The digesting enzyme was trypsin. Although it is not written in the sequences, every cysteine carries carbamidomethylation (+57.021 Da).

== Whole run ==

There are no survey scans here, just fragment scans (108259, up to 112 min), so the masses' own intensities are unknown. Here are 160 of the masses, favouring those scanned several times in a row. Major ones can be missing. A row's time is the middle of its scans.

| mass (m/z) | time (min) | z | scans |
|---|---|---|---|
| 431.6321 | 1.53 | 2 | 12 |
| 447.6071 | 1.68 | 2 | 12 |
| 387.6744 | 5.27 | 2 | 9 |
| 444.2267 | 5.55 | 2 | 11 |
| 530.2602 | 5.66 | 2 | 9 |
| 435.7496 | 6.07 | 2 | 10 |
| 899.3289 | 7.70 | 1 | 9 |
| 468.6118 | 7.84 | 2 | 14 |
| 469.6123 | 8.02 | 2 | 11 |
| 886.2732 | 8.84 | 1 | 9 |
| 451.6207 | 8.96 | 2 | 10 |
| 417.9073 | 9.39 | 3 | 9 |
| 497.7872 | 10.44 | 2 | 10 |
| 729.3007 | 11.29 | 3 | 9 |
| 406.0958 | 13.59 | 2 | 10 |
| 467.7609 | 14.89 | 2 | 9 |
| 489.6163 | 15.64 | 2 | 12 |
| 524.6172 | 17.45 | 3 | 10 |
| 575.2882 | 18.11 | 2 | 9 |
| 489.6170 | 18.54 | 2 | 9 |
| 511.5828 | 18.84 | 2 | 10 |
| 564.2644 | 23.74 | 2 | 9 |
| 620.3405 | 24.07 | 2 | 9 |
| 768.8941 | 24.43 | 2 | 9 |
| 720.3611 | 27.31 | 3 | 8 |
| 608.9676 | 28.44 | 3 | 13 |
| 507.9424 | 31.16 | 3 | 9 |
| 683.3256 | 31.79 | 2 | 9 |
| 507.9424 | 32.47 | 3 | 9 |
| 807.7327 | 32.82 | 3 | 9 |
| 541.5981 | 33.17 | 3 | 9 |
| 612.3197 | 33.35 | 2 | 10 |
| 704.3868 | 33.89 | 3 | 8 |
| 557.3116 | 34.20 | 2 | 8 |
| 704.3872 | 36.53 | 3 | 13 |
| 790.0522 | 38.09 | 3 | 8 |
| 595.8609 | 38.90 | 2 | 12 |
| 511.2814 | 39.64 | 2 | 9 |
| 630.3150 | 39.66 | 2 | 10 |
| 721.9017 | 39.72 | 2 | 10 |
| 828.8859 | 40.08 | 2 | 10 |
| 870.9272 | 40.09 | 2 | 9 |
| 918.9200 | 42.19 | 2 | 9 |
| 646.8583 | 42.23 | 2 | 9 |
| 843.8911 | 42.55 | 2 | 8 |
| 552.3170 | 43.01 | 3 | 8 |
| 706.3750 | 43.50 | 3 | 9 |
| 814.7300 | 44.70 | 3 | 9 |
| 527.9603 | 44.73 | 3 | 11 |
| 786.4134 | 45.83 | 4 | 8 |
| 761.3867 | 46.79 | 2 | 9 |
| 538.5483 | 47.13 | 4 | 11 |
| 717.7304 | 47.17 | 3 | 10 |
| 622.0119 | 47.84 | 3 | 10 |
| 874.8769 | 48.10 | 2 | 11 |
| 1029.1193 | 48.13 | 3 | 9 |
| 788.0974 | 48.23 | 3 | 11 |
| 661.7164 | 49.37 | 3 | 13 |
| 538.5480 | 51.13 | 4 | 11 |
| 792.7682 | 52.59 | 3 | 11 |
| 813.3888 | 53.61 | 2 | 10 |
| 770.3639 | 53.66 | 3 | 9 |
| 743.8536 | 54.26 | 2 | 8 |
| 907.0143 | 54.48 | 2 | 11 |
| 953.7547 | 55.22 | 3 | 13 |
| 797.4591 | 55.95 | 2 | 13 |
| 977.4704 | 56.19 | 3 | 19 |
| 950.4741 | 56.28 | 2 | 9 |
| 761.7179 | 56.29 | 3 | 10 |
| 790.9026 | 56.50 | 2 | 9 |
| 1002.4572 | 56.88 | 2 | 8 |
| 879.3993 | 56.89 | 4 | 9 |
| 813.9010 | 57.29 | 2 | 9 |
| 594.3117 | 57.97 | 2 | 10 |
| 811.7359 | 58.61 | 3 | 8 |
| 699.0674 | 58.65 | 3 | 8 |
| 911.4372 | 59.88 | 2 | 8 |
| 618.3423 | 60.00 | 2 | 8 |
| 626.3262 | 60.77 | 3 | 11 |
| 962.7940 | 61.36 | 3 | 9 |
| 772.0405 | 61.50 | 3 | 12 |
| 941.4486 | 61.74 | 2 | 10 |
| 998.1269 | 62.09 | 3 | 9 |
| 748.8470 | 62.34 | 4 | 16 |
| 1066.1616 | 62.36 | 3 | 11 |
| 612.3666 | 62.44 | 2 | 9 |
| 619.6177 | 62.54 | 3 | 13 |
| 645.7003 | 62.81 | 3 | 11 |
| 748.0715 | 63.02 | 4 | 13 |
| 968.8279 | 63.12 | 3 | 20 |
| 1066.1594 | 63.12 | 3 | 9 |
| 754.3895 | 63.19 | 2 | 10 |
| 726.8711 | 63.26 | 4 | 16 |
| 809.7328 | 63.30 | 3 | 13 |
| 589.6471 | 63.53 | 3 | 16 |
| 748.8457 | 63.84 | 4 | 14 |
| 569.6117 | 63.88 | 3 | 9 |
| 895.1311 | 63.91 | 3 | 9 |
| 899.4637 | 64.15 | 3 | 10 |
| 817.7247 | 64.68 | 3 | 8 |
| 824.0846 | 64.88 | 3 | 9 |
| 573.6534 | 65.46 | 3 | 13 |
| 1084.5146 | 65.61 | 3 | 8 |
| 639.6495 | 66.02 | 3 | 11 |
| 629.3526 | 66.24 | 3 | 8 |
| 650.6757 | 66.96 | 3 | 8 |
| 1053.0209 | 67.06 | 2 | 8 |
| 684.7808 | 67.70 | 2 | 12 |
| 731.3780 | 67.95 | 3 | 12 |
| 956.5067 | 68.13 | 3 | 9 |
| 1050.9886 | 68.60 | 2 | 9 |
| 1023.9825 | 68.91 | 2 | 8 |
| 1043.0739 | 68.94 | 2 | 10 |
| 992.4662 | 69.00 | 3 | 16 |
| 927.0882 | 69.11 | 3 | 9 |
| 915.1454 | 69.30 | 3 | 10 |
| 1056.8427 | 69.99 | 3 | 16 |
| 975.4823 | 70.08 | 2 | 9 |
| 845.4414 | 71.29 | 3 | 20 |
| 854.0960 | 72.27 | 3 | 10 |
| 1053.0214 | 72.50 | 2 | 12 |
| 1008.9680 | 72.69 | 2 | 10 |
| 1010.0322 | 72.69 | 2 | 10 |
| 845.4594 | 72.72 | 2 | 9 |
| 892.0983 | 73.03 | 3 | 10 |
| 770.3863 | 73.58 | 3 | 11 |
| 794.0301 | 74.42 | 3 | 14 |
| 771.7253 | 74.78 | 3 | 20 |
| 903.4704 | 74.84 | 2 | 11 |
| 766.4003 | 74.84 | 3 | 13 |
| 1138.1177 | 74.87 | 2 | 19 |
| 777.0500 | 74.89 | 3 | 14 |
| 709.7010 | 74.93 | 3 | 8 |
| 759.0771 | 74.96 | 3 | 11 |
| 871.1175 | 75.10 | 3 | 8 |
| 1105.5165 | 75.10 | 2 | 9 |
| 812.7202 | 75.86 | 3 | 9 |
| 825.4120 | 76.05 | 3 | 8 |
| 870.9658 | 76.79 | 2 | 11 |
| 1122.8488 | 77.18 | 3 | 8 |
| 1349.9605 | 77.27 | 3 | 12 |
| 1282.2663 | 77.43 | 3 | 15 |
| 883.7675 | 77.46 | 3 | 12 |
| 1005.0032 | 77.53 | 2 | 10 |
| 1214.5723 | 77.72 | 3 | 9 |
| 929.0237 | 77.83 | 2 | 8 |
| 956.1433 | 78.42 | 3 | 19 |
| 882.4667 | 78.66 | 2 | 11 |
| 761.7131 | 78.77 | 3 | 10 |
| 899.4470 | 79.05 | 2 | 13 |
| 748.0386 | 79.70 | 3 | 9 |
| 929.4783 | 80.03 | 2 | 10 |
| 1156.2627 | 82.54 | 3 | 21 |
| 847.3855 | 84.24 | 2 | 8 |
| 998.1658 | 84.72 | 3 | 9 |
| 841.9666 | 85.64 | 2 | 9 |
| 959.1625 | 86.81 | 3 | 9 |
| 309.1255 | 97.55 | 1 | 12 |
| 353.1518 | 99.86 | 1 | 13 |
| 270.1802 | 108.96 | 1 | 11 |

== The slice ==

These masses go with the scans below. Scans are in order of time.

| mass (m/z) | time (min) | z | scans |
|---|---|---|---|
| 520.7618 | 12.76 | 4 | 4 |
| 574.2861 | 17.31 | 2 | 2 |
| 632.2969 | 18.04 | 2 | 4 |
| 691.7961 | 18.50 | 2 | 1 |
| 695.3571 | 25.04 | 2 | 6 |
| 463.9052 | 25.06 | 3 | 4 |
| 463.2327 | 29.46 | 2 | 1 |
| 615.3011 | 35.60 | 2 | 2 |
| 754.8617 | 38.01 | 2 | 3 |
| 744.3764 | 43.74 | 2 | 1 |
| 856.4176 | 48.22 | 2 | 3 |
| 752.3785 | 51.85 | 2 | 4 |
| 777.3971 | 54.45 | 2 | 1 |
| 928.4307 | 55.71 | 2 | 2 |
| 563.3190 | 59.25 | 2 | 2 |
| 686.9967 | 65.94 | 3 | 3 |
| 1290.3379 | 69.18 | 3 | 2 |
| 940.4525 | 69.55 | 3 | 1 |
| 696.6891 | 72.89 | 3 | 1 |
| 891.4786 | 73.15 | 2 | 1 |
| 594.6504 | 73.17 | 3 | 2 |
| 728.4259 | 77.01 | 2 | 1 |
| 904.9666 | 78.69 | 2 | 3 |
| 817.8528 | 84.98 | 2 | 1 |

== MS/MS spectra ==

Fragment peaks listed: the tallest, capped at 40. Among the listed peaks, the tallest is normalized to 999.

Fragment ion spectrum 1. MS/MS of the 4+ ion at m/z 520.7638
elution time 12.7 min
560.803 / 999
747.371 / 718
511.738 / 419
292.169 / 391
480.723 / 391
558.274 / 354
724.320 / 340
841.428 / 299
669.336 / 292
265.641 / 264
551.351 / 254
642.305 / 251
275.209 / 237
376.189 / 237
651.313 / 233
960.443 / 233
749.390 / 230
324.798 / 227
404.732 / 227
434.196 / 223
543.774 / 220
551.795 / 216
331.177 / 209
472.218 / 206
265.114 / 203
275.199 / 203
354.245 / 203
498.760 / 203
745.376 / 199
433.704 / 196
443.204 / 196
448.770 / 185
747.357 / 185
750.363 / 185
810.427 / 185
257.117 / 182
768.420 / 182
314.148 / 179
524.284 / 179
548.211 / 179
Putative peptide: VHHPSVSTDPSQQELYKK, probability 0.90
Matched peaks: 275.209 y2 | 404.732 y6 2+ | 480.723 b9 2+ | 551.351 y4 | 551.795 y9-H2O 2+ | 558.274 b5 | 560.803 y9 2+ | 960.443 b9

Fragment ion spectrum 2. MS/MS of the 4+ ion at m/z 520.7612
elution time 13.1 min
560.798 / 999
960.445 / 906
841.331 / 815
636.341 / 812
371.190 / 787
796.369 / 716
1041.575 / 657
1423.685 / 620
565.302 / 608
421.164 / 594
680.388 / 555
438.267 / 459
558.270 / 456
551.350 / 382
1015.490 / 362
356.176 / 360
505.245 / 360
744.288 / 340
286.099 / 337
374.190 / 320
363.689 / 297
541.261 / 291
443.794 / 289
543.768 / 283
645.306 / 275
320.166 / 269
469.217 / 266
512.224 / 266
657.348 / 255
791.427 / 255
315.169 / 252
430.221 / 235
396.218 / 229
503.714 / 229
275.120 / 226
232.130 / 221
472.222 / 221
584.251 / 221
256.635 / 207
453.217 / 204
Same precursor as scan 1 and at about the same time. Recurring here: that scan's b5, b9, y4 and y9 2+.
Putative peptide: VHHPSVSTDPSQQELYKK, probability 0.90
Matched peaks: 275.120 int. HH | 320.166 b6-H2O 2+ | 356.176 b3-H2O | 363.689 b7-H2O 2+ | 371.190 int. QEL | 374.190 b3 | 396.218 y6-NH3 2+ | 438.267 y3 | 551.350 y4 | 558.270 b5 | 560.798 y9 2+ | 645.306 b17 3+ | 657.348 b6 | 680.388 y5 | 791.427 y6-NH3 | 960.445 b9 | 1423.685 y12

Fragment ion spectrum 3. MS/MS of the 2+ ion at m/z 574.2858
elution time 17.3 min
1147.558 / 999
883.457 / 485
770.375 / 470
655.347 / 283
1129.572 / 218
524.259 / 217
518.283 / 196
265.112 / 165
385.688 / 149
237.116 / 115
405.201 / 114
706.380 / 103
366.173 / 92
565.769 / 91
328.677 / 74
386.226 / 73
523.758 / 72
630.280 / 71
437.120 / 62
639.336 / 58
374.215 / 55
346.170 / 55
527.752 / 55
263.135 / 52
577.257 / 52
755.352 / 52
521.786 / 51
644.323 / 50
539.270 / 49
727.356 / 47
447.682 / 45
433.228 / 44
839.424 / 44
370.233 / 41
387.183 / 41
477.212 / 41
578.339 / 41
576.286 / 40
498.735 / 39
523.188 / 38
Putative peptide: TYIDHLTER, probability 0.99
Matched peaks: 237.116 a2 | 265.112 b2 | 366.173 int. IDH | 385.688 y6 2+ | 405.201 y3 | 433.228 y7-H2O 2+ | 518.283 y4 | 523.758 y8 2+ | 565.769 parent-NH3 2+ | 630.280 b5 | 655.347 y5 | 770.375 y6 | 883.457 y7 | 1147.558 parent

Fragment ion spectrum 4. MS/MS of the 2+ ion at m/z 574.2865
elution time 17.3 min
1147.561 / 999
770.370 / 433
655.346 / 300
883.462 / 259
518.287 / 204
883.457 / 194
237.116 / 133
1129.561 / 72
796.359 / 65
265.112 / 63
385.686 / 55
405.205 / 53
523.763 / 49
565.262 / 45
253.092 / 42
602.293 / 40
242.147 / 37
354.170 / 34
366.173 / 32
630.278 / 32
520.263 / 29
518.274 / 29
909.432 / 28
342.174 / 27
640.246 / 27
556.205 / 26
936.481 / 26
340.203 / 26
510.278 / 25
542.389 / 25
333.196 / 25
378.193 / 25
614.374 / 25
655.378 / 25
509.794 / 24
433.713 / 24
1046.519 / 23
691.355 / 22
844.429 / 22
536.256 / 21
The same precursor as scan 3 and at about the same time. The peaks in common include scan 3's b5, y3, y4, y5, y6, y6 2+, y7 and y8 2+.
Putative peptide: TYIDHLTER, probability 0.99
Matched peaks: 265.112 b2 | 366.173 int. IDH | 378.193 b3 | 385.686 y6 2+ | 405.205 y3 | 433.713 y7-NH3 2+ | 518.287 y4 | 523.763 y8 2+ | 630.278 b5 | 655.346 y5 | 770.370 y6 | 883.462 y7 | 1046.519 y8 | 1147.561 parent

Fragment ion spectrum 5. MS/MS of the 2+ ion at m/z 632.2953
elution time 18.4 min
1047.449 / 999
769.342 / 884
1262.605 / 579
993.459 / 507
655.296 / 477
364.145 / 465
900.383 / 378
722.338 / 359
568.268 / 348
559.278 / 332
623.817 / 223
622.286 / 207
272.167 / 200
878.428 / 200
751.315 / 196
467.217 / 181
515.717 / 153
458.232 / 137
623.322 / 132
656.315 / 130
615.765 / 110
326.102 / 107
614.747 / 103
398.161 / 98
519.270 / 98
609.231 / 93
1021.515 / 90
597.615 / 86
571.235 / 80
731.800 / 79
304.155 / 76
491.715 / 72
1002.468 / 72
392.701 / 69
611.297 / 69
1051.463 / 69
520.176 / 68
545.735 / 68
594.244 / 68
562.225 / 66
Putative peptide: NGVDGVYTADPR, probability 0.95
Matched peaks: 272.167 y2 | 458.232 y4 | 559.278 y5 | 722.338 y6 | 878.428 y8 | 993.459 y9

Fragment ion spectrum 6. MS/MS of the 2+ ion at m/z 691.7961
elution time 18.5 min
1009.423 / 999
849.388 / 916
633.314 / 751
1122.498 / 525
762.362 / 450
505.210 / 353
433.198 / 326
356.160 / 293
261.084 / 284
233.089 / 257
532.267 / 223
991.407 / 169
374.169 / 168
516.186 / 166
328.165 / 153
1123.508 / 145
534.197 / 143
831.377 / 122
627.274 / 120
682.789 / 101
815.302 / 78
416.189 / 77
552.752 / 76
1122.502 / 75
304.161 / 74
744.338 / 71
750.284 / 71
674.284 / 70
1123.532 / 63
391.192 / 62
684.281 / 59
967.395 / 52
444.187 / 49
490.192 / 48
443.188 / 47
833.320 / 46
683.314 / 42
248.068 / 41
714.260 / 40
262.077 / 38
Putative peptide: EMICSETVEER, probability 0.99
Matched peaks: 233.089 a2 | 248.068 int. CS | 261.084 b2 | 304.161 y2 | 356.160 b3-H2O | 374.169 b3 | 416.189 y7-H2O 2+ | 433.198 y3 | 490.192 int. ICSE | 505.210 y8 2+ | 516.186 b4-H2O | 532.267 y4 | 534.197 b4 | 552.752 y9-H2O 2+ | 627.274 y10 2+ | 633.314 y5 | 682.789 parent-H2O 2+ | 744.338 y6-H2O | 750.284 b6 | 762.362 y6 | 831.377 y7-H2O | 833.320 b7-H2O | 849.388 y7 | 991.407 y8-H2O | 1009.423 y8 | 1122.502 y9

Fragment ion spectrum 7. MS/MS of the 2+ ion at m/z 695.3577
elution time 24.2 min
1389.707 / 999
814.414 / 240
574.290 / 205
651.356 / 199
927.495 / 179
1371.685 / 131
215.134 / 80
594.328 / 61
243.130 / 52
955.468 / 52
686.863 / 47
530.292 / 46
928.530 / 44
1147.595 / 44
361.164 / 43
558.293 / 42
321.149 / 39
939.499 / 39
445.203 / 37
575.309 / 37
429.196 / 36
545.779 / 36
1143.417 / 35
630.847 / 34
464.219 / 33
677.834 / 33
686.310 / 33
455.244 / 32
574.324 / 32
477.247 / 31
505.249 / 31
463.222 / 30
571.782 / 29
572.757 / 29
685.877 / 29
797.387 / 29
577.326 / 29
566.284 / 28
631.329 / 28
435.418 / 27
Putative peptide: EIGYLYGQYKR, probability 0.99
Matched peaks: 215.134 a2 | 243.130 b2 | 445.203 b4-H2O | 463.222 b4 | 545.779 y8 2+ | 558.293 b5-H2O | 574.290 y9 2+ | 594.328 y4 | 630.847 y10 2+ | 651.356 y5 | 797.387 y6-NH3 | 814.414 y6 | 927.495 y7 | 1147.595 y9 | 1389.707 parent

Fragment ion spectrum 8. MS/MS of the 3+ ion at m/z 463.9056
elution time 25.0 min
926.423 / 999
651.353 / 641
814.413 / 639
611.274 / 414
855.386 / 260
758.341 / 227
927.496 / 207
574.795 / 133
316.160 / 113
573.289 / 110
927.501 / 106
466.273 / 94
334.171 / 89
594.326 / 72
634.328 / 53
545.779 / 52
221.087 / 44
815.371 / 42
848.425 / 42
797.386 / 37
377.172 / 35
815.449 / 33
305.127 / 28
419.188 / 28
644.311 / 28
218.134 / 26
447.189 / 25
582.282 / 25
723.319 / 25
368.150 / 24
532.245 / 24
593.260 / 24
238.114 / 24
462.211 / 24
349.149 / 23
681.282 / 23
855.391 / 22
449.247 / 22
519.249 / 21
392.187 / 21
Same neutral mass as scan 7, in a different charge state. The peaks in common include scan 7's y4, y5, y6, y7 and y8 2+.
Putative peptide: EIGYLYGQYKR, probability 0.99
Matched peaks: 334.171 int. IGY | 349.149 int. YGQ | 449.247 y3-NH3 | 466.273 y3 | 545.779 y8 2+ | 594.326 y4 | 634.328 y5-NH3 | 651.353 y5 | 797.386 y6-NH3 | 814.413 y6 | 927.501 y7

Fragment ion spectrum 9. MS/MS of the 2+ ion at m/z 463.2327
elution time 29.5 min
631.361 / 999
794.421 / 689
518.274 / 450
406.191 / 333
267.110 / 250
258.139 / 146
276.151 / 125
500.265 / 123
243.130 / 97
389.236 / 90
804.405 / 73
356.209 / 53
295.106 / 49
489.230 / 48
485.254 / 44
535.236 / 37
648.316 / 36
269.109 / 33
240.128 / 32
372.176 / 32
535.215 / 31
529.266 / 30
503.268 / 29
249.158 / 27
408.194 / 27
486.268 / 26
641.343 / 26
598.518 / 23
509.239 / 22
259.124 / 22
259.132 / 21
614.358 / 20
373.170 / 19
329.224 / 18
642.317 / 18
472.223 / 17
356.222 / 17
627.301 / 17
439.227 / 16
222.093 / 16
Putative peptide: MYLEIEK, probability 0.99
Matched peaks: 243.130 int. LE | 258.139 y2-H2O | 259.132 y2-NH3 | 267.110 a2 | 276.151 y2 | 295.106 b2 | 372.176 int. EIE | 389.236 y3 | 406.191 int. YLE | 408.194 b3 | 485.254 int. LEIE | 500.265 y4-H2O | 518.274 y4 | 631.361 y5 | 794.421 y6

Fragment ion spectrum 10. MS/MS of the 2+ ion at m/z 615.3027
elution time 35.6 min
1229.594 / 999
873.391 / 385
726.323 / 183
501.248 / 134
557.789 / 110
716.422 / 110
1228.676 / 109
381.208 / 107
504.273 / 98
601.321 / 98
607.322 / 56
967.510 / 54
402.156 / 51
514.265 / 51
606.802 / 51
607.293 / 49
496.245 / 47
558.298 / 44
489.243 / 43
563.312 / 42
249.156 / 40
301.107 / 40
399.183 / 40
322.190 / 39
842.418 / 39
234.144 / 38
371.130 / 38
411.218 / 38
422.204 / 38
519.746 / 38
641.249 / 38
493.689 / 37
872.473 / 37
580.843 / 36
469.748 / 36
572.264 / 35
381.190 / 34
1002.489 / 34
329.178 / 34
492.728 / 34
Putative peptide: DLKFETDFSK, probability 0.99
Matched peaks: 234.144 y2 | 381.208 y3 | 492.728 y8-NH3 2+ | 496.245 y4 | 501.248 y8 2+ | 504.273 b4 | 557.789 y9 2+ | 726.323 y6 | 873.391 y7 | 1229.594 parent

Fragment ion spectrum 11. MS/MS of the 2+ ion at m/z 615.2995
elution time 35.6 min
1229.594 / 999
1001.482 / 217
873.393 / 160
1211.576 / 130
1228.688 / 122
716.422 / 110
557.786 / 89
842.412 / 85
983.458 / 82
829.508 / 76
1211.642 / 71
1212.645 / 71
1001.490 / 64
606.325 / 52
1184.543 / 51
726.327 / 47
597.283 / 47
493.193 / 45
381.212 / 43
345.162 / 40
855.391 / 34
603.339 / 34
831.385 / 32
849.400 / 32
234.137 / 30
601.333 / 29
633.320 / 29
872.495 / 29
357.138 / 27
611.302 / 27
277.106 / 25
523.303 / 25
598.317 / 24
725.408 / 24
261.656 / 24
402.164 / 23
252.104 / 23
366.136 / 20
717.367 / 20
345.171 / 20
Same precursor as scan 10 and at about the same time. Shared peaks include scan 10's y3, y6, y7 and y9 2+.
Putative peptide: DLKFETDFSK, probability 0.99
Matched peaks: 381.212 y3 | 557.786 y9 2+ | 597.283 y5 | 633.320 b5 | 726.327 y6 | 831.385 b7-H2O | 849.400 b7 | 855.391 y7-H2O | 873.393 y7 | 1001.490 y8 | 1229.594 parent

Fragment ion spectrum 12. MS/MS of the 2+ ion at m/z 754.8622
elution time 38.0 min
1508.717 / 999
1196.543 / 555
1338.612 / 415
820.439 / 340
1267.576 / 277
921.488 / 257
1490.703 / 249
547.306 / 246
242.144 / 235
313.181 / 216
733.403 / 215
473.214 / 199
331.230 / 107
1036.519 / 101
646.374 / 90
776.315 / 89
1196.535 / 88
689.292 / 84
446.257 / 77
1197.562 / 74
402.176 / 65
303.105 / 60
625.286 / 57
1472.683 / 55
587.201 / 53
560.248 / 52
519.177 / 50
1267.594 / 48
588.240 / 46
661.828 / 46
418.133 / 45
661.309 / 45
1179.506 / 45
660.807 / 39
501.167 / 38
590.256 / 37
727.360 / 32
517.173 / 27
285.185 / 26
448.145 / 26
Putative peptide: no reliable match

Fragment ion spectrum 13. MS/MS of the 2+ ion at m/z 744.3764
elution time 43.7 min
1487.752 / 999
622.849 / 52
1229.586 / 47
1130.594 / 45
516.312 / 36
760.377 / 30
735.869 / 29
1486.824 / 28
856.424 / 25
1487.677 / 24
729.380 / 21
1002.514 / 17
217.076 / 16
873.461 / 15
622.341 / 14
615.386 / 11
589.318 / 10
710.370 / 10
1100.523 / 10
Putative peptide: DEIKELEDQIQK, probability 0.99
Matched peaks: 217.076 a2 | 516.312 y4 | 622.341 y10 2+ | 710.370 b6-H2O | 735.869 parent-NH3 2+ | 760.377 y6 | 856.424 y7-NH3 | 873.461 y7 | 1002.514 y8 | 1100.523 b9 | 1130.594 y9 | 1487.752 parent

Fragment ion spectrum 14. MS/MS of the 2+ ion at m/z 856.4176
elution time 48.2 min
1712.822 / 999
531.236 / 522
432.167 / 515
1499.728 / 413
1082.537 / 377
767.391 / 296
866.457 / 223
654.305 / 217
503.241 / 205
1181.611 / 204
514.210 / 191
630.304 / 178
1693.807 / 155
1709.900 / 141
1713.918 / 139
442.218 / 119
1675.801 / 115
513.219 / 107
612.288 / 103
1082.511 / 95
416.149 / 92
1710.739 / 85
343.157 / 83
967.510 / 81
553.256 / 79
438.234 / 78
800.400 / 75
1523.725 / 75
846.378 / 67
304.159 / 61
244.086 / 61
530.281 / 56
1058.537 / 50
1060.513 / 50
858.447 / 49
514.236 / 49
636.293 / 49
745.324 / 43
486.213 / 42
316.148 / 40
Putative peptide: unknown

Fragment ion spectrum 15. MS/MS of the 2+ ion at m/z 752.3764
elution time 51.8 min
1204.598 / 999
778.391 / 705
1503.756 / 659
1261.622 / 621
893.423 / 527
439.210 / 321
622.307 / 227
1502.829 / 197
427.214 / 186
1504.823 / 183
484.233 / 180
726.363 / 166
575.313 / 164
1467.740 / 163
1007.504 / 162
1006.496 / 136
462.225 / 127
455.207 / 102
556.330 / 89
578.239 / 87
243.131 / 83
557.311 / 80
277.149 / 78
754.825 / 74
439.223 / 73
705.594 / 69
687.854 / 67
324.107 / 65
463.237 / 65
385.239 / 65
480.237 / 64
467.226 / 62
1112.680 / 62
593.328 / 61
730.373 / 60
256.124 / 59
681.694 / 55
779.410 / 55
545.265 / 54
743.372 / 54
Putative peptide: ELGPTLDPEIYEK, probability 0.99
Matched peaks: 243.131 b2 | 256.124 int. GPT | 427.214 int. PTLD | 439.210 y3 | 455.207 int. LDPE | 480.237 b5-H2O | 593.328 b6-H2O | 622.307 y11-H2O 2+ | 687.854 y12 2+ | 726.363 b7 | 743.372 parent-H2O 2+ | 778.391 y6 | 893.423 y7 | 1006.496 y8 | 1007.504 y8 isotope | 1204.598 y10 | 1261.622 y11

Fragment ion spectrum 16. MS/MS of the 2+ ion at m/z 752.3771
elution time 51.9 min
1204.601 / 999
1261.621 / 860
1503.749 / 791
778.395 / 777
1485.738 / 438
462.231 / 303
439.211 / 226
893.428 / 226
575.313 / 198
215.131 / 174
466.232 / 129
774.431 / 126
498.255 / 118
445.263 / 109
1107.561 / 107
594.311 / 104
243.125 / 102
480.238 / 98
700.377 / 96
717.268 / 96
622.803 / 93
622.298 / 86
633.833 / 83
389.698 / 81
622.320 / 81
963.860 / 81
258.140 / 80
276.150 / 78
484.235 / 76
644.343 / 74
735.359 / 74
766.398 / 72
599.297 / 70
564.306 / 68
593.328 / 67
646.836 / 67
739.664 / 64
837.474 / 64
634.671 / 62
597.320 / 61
The same precursor as scan 15 and at about the same time. The peaks in common include scan 15's y3, y6, y7, y10 and y11.
Putative peptide: ELGPTLDPEIYEK, probability 0.99
Matched peaks: 258.140 y2-H2O | 276.150 y2 | 389.698 y6 2+ | 439.211 y3 | 480.238 b5-H2O | 498.255 b5 | 593.328 b6-H2O | 622.320 y11-H2O 2+ | 622.803 y11-NH3 2+ | 778.395 y6 | 893.428 y7 | 1107.561 y9 | 1204.601 y10 | 1261.621 y11 | 1503.749 parent

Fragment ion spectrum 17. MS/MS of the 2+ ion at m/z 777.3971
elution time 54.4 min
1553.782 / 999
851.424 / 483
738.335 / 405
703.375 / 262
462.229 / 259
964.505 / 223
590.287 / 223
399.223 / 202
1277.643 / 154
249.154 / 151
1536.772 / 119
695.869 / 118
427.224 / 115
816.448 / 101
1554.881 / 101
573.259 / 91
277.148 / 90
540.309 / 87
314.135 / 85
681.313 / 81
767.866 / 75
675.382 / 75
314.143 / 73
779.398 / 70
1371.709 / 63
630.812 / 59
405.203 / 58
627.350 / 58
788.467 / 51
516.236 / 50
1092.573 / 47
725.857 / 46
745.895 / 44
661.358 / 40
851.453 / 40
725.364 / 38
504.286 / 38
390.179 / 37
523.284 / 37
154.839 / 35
Putative peptide: YIGQQILGFENSGK, probability 0.99
Matched peaks: 249.154 a2 | 277.148 b2 | 314.143 int. GQQ | 405.203 y4 | 427.224 int. IGQQ | 462.229 b4 | 516.236 y5-H2O | 573.259 b5-NH3 | 590.287 b5 | 630.812 y12-NH3 2+ | 675.382 a6 | 681.313 y6 | 695.869 y13 2+ | 703.375 b6 | 738.335 y7 | 816.448 b7 | 851.424 y8 | 964.505 y9 | 1092.573 y10 | 1277.643 y12 | 1553.782 parent

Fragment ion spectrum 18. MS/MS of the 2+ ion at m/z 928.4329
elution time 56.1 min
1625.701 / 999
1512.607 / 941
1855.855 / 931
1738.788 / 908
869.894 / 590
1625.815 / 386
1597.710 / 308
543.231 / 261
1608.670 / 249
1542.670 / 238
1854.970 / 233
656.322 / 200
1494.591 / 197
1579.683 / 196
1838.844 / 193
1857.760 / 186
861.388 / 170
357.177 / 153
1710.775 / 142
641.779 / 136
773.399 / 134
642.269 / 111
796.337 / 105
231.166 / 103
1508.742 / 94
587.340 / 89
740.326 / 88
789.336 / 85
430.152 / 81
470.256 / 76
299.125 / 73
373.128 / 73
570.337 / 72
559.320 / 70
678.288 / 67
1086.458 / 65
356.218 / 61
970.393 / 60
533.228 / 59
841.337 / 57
Putative peptide: DDPRNQDEIGENELLV, probability 0.99
Matched peaks: 231.166 y2 | 356.218 int. ELL | 357.177 int. NEL | 470.256 int. NELL | 533.228 b9-H2O 2+ | 587.340 y5 | 740.326 int. PRNQDE | 773.399 y7 | 841.337 b7 | 861.388 b15-NH3 2+ | 869.894 b15 2+ | 970.393 b8 | 1494.591 b13-H2O | 1512.607 b13 | 1597.710 a14 | 1608.670 b14-NH3 | 1625.701 b14 | 1625.815 y14 | 1738.788 b15 | 1855.855 parent

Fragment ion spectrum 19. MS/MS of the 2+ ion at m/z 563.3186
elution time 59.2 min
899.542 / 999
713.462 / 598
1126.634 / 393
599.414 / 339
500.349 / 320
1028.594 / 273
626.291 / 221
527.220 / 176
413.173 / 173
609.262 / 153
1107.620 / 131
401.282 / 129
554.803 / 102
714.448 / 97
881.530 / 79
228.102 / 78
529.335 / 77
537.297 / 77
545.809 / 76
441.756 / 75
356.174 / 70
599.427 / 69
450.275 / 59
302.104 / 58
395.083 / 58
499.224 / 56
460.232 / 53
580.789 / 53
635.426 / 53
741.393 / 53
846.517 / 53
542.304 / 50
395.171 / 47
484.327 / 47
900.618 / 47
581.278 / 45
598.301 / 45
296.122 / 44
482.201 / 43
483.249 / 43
Putative peptide: PEWNVVLLR, probability 0.99
Matched peaks: 395.171 b3-H2O | 401.282 y3 | 441.756 y7-NH3 2+ | 450.275 y7 2+ | 500.349 y4 | 527.220 b4 | 554.803 parent-NH3 2+ | 599.427 y5 | 609.262 b5-NH3 | 626.291 b5 | 713.462 y6 | 899.542 y7 | 1028.594 y8

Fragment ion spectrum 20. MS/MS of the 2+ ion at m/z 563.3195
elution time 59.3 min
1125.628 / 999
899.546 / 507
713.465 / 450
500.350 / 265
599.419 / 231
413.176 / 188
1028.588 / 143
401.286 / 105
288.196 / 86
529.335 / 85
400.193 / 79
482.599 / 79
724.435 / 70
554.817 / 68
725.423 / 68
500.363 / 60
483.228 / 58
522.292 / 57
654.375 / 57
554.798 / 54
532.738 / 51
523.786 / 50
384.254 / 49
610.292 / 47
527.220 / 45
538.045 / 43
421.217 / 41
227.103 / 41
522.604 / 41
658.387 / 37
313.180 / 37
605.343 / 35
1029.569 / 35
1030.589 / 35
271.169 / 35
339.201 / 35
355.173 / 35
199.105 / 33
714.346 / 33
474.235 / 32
The same precursor as scan 19 and at about the same time. Shared peaks include that scan's b4, y3, y4, y5, y6, y7 and y8.
Putative peptide: PEWNVVLLR, probability 0.99
Matched peaks: 199.105 a2 | 227.103 b2 | 384.254 y3-NH3 | 401.286 y3 | 413.176 b3 | 500.350 y4 | 527.220 b4 | 554.817 parent-NH3 2+ | 599.419 y5 | 713.465 y6 | 899.546 y7 | 1028.588 y8

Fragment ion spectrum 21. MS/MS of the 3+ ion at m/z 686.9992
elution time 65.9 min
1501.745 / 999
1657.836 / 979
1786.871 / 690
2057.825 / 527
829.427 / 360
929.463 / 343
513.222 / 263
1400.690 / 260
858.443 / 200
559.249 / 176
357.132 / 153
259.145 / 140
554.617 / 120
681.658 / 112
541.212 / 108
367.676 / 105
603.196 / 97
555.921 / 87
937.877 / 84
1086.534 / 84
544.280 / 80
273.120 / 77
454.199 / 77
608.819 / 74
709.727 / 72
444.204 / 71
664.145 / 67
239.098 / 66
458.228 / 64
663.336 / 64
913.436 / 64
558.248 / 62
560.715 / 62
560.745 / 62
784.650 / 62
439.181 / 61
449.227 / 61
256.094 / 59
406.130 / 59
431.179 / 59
Putative peptide: SNAEGVTGEKPMFFFLER, probability 0.90
Matched peaks: 256.094 b3-NH3 | 273.120 b3 | 541.212 b6-NH3 | 558.248 b6 | 663.336 y10-H2O 2+ | 829.427 y14 2+ | 858.443 y6 | 929.463 y16 2+ | 1086.534 y8 | 1400.690 y11 | 1501.745 y12 | 1657.836 y14 | 1786.871 y15

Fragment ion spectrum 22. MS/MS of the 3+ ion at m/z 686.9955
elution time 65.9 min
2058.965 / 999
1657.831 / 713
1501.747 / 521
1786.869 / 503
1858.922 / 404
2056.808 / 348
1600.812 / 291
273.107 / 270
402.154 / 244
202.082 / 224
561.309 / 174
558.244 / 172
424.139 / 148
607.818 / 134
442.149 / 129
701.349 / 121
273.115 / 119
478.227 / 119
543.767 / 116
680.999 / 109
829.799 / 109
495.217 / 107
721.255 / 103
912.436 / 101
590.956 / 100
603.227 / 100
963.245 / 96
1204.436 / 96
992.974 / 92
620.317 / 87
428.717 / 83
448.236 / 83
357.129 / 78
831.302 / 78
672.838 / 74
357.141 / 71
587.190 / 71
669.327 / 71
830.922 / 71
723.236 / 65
The same precursor as scan 21 and at about the same time. Recurring here: that scan's b3, b6, y12, y14 and y15.
Putative peptide: SNAEGVTGEKPMFFFLER, probability 0.70
Matched peaks: 202.082 b2 | 273.115 b3 | 402.154 b4 | 442.149 b5-NH3 | 478.227 b10-H2O 2+ | 543.767 y8 2+ | 558.244 b6 | 607.818 y9 2+ | 680.999 parent-H2O 3+ | 1501.747 y12 | 1600.812 y13 | 1657.831 y14 | 1786.869 y15

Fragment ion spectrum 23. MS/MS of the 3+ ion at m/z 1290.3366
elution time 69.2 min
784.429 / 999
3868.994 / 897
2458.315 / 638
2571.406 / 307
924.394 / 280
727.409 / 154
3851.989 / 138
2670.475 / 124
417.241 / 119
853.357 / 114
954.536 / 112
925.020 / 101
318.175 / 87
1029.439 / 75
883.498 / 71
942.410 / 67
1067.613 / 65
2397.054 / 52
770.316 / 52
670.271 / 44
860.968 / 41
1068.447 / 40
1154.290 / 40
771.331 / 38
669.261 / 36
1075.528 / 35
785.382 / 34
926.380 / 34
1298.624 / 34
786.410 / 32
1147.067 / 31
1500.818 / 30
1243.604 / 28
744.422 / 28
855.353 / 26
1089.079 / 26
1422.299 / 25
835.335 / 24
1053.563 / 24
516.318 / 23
Putative peptide: [Gln->pyro-Glu]-QVEAEETTASGIVLPGQAQEKPQQAEVIAVGPGGVVNGK, probability 0.90
Matched peaks: 318.175 y3 | 417.241 y4 | 516.318 y5 | 669.261 b6 | 727.409 y8 | 770.316 b7 | 784.429 y9 | 853.357 b8-H2O | 883.498 y10 | 924.394 b9-H2O | 942.410 b9 | 954.536 y11 | 1029.439 b10 | 1067.613 y12 | 1068.447 b11-H2O | 1075.528 b21 2+ | 1243.604 b24-NH3 2+ | 1298.624 b13 | 2458.315 y25 | 2571.406 y26 | 2670.475 y27 | 3868.994 parent

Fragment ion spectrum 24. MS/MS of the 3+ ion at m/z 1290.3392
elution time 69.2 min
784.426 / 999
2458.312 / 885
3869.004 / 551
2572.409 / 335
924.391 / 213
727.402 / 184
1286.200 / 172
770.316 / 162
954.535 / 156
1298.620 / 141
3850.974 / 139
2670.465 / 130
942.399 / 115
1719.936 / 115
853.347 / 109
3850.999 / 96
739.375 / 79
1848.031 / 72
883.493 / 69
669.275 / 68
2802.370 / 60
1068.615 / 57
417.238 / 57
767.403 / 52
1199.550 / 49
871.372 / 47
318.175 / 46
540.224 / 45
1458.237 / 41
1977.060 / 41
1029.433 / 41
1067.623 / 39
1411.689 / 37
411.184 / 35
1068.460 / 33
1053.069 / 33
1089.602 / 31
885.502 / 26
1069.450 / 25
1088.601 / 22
Same precursor as scan 23 and at about the same time. The peaks in common include scan 23's y4, y8, y9, y10, y11, y12, y25 and y27.
Putative peptide: [Gln->pyro-Glu]-QVEAEETTASGIVLPGQAQEKPQQAEVIAVGPGGVVNGK, probability 0.99
Matched peaks: 318.175 y3 | 411.184 b4 | 417.238 y4 | 540.224 b5 | 669.275 b6 | 727.402 y8 | 767.403 y9-NH3 | 770.316 b7 | 784.426 y9 | 853.347 b8-H2O | 871.372 b8 | 883.493 y10 | 924.391 b9-H2O | 942.399 b9 | 954.535 y11 | 1029.433 b10 | 1053.069 y21 2+ | 1067.623 y12 | 1068.460 b11-H2O | 1069.450 b11-NH3 | 1088.601 y22 2+ | 1199.550 b12 | 1286.200 y26 2+ | 1298.620 b13 | 1411.689 b14 | 1458.237 b28 2+ | 1719.936 y18 | 1848.031 y19 | 1977.060 y20 | 2458.312 y25 | 2670.465 y27 | 2802.370 b27 | 3869.004 parent

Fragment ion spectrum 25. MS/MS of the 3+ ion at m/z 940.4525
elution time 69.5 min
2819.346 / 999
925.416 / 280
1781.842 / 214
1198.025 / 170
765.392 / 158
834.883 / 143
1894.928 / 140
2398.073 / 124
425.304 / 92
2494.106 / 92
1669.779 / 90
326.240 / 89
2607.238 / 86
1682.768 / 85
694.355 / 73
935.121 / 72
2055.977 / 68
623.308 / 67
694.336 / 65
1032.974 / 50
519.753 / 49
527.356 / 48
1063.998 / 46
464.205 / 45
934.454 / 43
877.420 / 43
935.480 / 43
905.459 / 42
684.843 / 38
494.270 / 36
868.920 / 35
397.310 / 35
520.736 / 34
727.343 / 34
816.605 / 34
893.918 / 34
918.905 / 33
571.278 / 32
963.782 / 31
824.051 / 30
Putative peptide: IVLVTDDPDRENEGDLICAAEFATR, probability 0.90
Matched peaks: 326.240 b3 | 425.304 b4 | 494.270 y4 | 519.753 y9 2+ | 623.308 y5 | 694.355 y6 | 765.392 y7 | 834.883 b15 2+ | 925.416 y8 | 934.454 parent-H2O 3+ | 1198.025 y21 2+ | 1781.842 b16 | 1894.928 b17 | 2494.106 y22 | 2607.238 y23 | 2819.346 parent

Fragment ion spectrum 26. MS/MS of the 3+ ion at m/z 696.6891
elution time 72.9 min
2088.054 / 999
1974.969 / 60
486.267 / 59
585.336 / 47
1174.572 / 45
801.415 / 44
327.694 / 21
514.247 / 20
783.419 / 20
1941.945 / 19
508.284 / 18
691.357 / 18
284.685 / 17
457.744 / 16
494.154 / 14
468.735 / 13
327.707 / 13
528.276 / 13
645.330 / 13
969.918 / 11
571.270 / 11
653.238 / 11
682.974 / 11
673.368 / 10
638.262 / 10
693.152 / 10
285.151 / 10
Putative peptide: no peptide assigned

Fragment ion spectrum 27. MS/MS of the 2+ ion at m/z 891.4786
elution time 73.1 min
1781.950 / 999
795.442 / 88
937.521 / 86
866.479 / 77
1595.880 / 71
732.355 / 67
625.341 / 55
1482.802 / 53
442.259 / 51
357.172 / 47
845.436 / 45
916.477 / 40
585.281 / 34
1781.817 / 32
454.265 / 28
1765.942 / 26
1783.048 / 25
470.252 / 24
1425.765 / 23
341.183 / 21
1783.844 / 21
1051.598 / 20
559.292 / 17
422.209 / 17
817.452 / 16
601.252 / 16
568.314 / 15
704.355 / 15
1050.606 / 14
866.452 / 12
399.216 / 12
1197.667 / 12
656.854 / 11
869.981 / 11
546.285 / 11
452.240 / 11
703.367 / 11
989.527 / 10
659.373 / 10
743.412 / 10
Putative peptide: ADLGIDFLAAGIGNIHGK, probability 0.99
Matched peaks: 357.172 b4 | 422.209 int. GNIH | 452.240 b5-H2O | 470.252 b5 | 568.314 y5 | 585.281 b6 | 625.341 y6 | 656.854 y13 2+ | 704.355 a7 | 732.355 b7 | 795.442 y8 | 845.436 b8 | 866.479 y9 | 916.477 b9 | 937.521 y10 | 1050.606 y11 | 1197.667 y12 | 1425.765 y14 | 1482.802 y15 | 1595.880 y16 | 1781.950 parent

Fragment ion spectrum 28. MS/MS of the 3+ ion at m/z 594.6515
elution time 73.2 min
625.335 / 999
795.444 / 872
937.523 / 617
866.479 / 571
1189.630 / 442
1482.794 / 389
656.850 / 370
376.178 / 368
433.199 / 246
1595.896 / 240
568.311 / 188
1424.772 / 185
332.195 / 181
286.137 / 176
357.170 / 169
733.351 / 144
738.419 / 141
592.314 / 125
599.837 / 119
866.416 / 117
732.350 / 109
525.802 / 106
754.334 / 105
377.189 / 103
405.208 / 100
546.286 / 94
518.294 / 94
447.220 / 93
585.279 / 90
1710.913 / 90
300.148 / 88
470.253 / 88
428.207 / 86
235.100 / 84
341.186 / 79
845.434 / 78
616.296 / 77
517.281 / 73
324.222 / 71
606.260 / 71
The same neutral mass as scan 27, at another charge and at about the same time. The peaks in common include scan 27's y5, y6, y8, y9, y10, y13 2+, y15 and y16.
Putative peptide: ADLGIDFLAAGIGNIHGK, probability 0.99
Matched peaks: 286.137 int. DLG | 300.148 b3 | 332.195 int. FLA | 341.186 y3 | 357.170 b4 | 447.220 int. DFLA | 470.253 b5 | 517.281 y11-NH3 2+ | 525.802 y11 2+ | 568.311 y5 | 585.279 b6 | 625.335 y6 | 656.850 y13 2+ | 732.350 b7 | 738.419 y7 | 795.444 y8 | 845.434 b8 | 866.479 y9 | 937.523 y10 | 1482.794 y15 | 1595.896 y16 | 1710.913 y17

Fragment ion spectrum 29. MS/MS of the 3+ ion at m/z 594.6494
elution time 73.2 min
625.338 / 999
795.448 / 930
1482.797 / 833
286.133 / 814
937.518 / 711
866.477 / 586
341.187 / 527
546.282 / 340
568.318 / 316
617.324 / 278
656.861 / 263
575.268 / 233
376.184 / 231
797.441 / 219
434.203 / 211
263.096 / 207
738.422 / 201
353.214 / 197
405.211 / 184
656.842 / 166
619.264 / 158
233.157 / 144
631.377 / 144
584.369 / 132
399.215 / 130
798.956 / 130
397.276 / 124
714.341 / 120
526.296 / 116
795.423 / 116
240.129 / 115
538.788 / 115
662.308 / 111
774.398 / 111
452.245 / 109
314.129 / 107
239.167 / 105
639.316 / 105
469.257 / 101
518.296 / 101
The same precursor as scan 28 and at about the same time. The peaks in common include that scan's y5, y6, y7, y8, y9, y10, y13 2+ and y15.
Putative peptide: ADLGIDFLAAGIGNIHGK, probability 0.99
Matched peaks: 341.187 y3 | 376.184 int. IDF | 452.245 b5-H2O | 469.257 y10 2+ | 568.318 y5 | 625.338 y6 | 656.861 y13 2+ | 714.341 b7-H2O | 738.422 y7 | 795.448 y8 | 866.477 y9 | 937.518 y10 | 1482.797 y15

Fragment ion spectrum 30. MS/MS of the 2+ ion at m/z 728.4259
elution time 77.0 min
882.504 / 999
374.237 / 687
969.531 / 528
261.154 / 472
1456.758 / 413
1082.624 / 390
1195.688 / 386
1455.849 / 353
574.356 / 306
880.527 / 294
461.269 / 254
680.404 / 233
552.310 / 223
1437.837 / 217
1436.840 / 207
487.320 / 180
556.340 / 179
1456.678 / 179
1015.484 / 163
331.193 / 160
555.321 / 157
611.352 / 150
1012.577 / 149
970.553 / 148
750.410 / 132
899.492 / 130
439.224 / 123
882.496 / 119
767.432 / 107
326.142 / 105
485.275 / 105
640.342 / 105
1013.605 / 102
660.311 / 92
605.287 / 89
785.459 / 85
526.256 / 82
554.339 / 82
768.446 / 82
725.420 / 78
Putative peptide: FLLLSPNNLLKPS, probability 0.99
Matched peaks: 261.154 b2 | 326.142 int. PNN | 331.193 y3 | 374.237 b3 | 439.224 int. PNNL | 485.275 y9 2+ | 487.320 b4 | 552.310 int. PNNLL | 556.340 b5-H2O | 574.356 b5 | 680.404 int. PNNLLK | 767.432 b7-H2O | 785.459 b7 | 882.504 y8 | 899.492 b8 | 969.531 y9 | 1012.577 b9 | 1082.624 y10 | 1195.688 y11 | 1455.849 parent

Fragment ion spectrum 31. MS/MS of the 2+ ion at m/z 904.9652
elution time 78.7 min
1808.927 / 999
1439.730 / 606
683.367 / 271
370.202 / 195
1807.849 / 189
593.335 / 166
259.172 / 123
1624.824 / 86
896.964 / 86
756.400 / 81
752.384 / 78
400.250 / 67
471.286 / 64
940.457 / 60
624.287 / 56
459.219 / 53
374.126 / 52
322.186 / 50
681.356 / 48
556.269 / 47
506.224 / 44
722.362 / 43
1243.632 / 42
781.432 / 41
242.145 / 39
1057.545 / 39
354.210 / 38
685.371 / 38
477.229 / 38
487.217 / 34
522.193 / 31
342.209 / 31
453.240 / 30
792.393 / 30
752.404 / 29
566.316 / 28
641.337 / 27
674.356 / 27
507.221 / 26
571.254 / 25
Putative peptide: AIGQPVDAGMLYGTLFR, probability 0.99
Matched peaks: 322.186 y2 | 370.202 b4 | 571.254 int. PVDAGM | 593.335 y5 | 681.356 b7 | 752.384 b8 | 756.400 y6 | 792.393 b9-NH3 | 940.457 b10 | 1057.545 y9 | 1243.632 y11 | 1439.730 y13 | 1624.824 y15 | 1808.927 parent

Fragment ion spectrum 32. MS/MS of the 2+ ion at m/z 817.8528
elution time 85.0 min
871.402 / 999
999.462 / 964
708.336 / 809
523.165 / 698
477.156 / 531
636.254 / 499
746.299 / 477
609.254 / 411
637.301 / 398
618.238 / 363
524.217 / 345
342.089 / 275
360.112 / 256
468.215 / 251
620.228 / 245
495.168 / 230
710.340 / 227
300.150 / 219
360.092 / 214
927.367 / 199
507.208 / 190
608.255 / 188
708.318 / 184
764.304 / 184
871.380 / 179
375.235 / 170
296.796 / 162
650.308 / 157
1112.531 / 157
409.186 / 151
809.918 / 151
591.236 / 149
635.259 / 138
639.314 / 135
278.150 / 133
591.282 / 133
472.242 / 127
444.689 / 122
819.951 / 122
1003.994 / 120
Putative peptide: EDDYLQYALDMMK, probability 0.99
Matched peaks: 278.150 y2 | 342.089 b3-H2O | 409.186 y3 | 495.168 a4 | 507.208 int. DDYL | 523.165 b4 | 524.217 y4 | 608.255 a5 | 618.238 b5-H2O | 636.254 b5 | 637.301 y5 | 708.336 y6 | 746.299 b6-H2O | 764.304 b6 | 871.402 y7 | 927.367 b7 | 999.462 y8 | 1112.531 y9

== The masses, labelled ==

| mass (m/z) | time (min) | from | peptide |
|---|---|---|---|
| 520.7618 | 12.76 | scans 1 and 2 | VHHPSVSTDPSQQELYKK |
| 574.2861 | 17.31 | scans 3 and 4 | TYIDHLTER |
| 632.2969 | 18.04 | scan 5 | NGVDGVYTADPR |
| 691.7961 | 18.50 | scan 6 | EMICSETVEER |
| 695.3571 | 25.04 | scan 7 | EIGYLYGQYKR |
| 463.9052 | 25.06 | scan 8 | EIGYLYGQYKR |
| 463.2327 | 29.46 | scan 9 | MYLEIEK |
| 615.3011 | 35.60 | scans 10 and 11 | DLKFETDFSK |
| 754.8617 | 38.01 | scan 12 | unknown |
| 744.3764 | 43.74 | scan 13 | DEIKELEDQIQK |
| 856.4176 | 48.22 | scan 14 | unknown |
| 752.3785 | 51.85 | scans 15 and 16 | ELGPTLDPEIYEK |
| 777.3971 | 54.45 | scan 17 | YIGQQILGFENSGK |
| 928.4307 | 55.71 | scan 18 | DDPRNQDEIGENELLV |
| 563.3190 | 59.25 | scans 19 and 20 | PEWNVVLLR |
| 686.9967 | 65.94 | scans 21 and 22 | SNAEGVTGEKPMFFFLER |
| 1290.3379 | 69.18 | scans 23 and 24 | [Gln->pyro-Glu]-QVEAEETTASGIVLPGQAQEKPQQAEVIAVGPGGVVNGK |
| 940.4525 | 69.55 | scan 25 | IVLVTDDPDRENEGDLICAAEFATR |
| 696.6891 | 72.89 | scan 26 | unknown |
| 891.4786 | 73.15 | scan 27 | ADLGIDFLAAGIGNIHGK |
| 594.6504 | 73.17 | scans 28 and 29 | ADLGIDFLAAGIGNIHGK |
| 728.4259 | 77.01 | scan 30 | FLLLSPNNLLKPS |
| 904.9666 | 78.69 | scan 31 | AIGQPVDAGMLYGTLFR |
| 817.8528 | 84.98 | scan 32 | EDDYLQYALDMMK |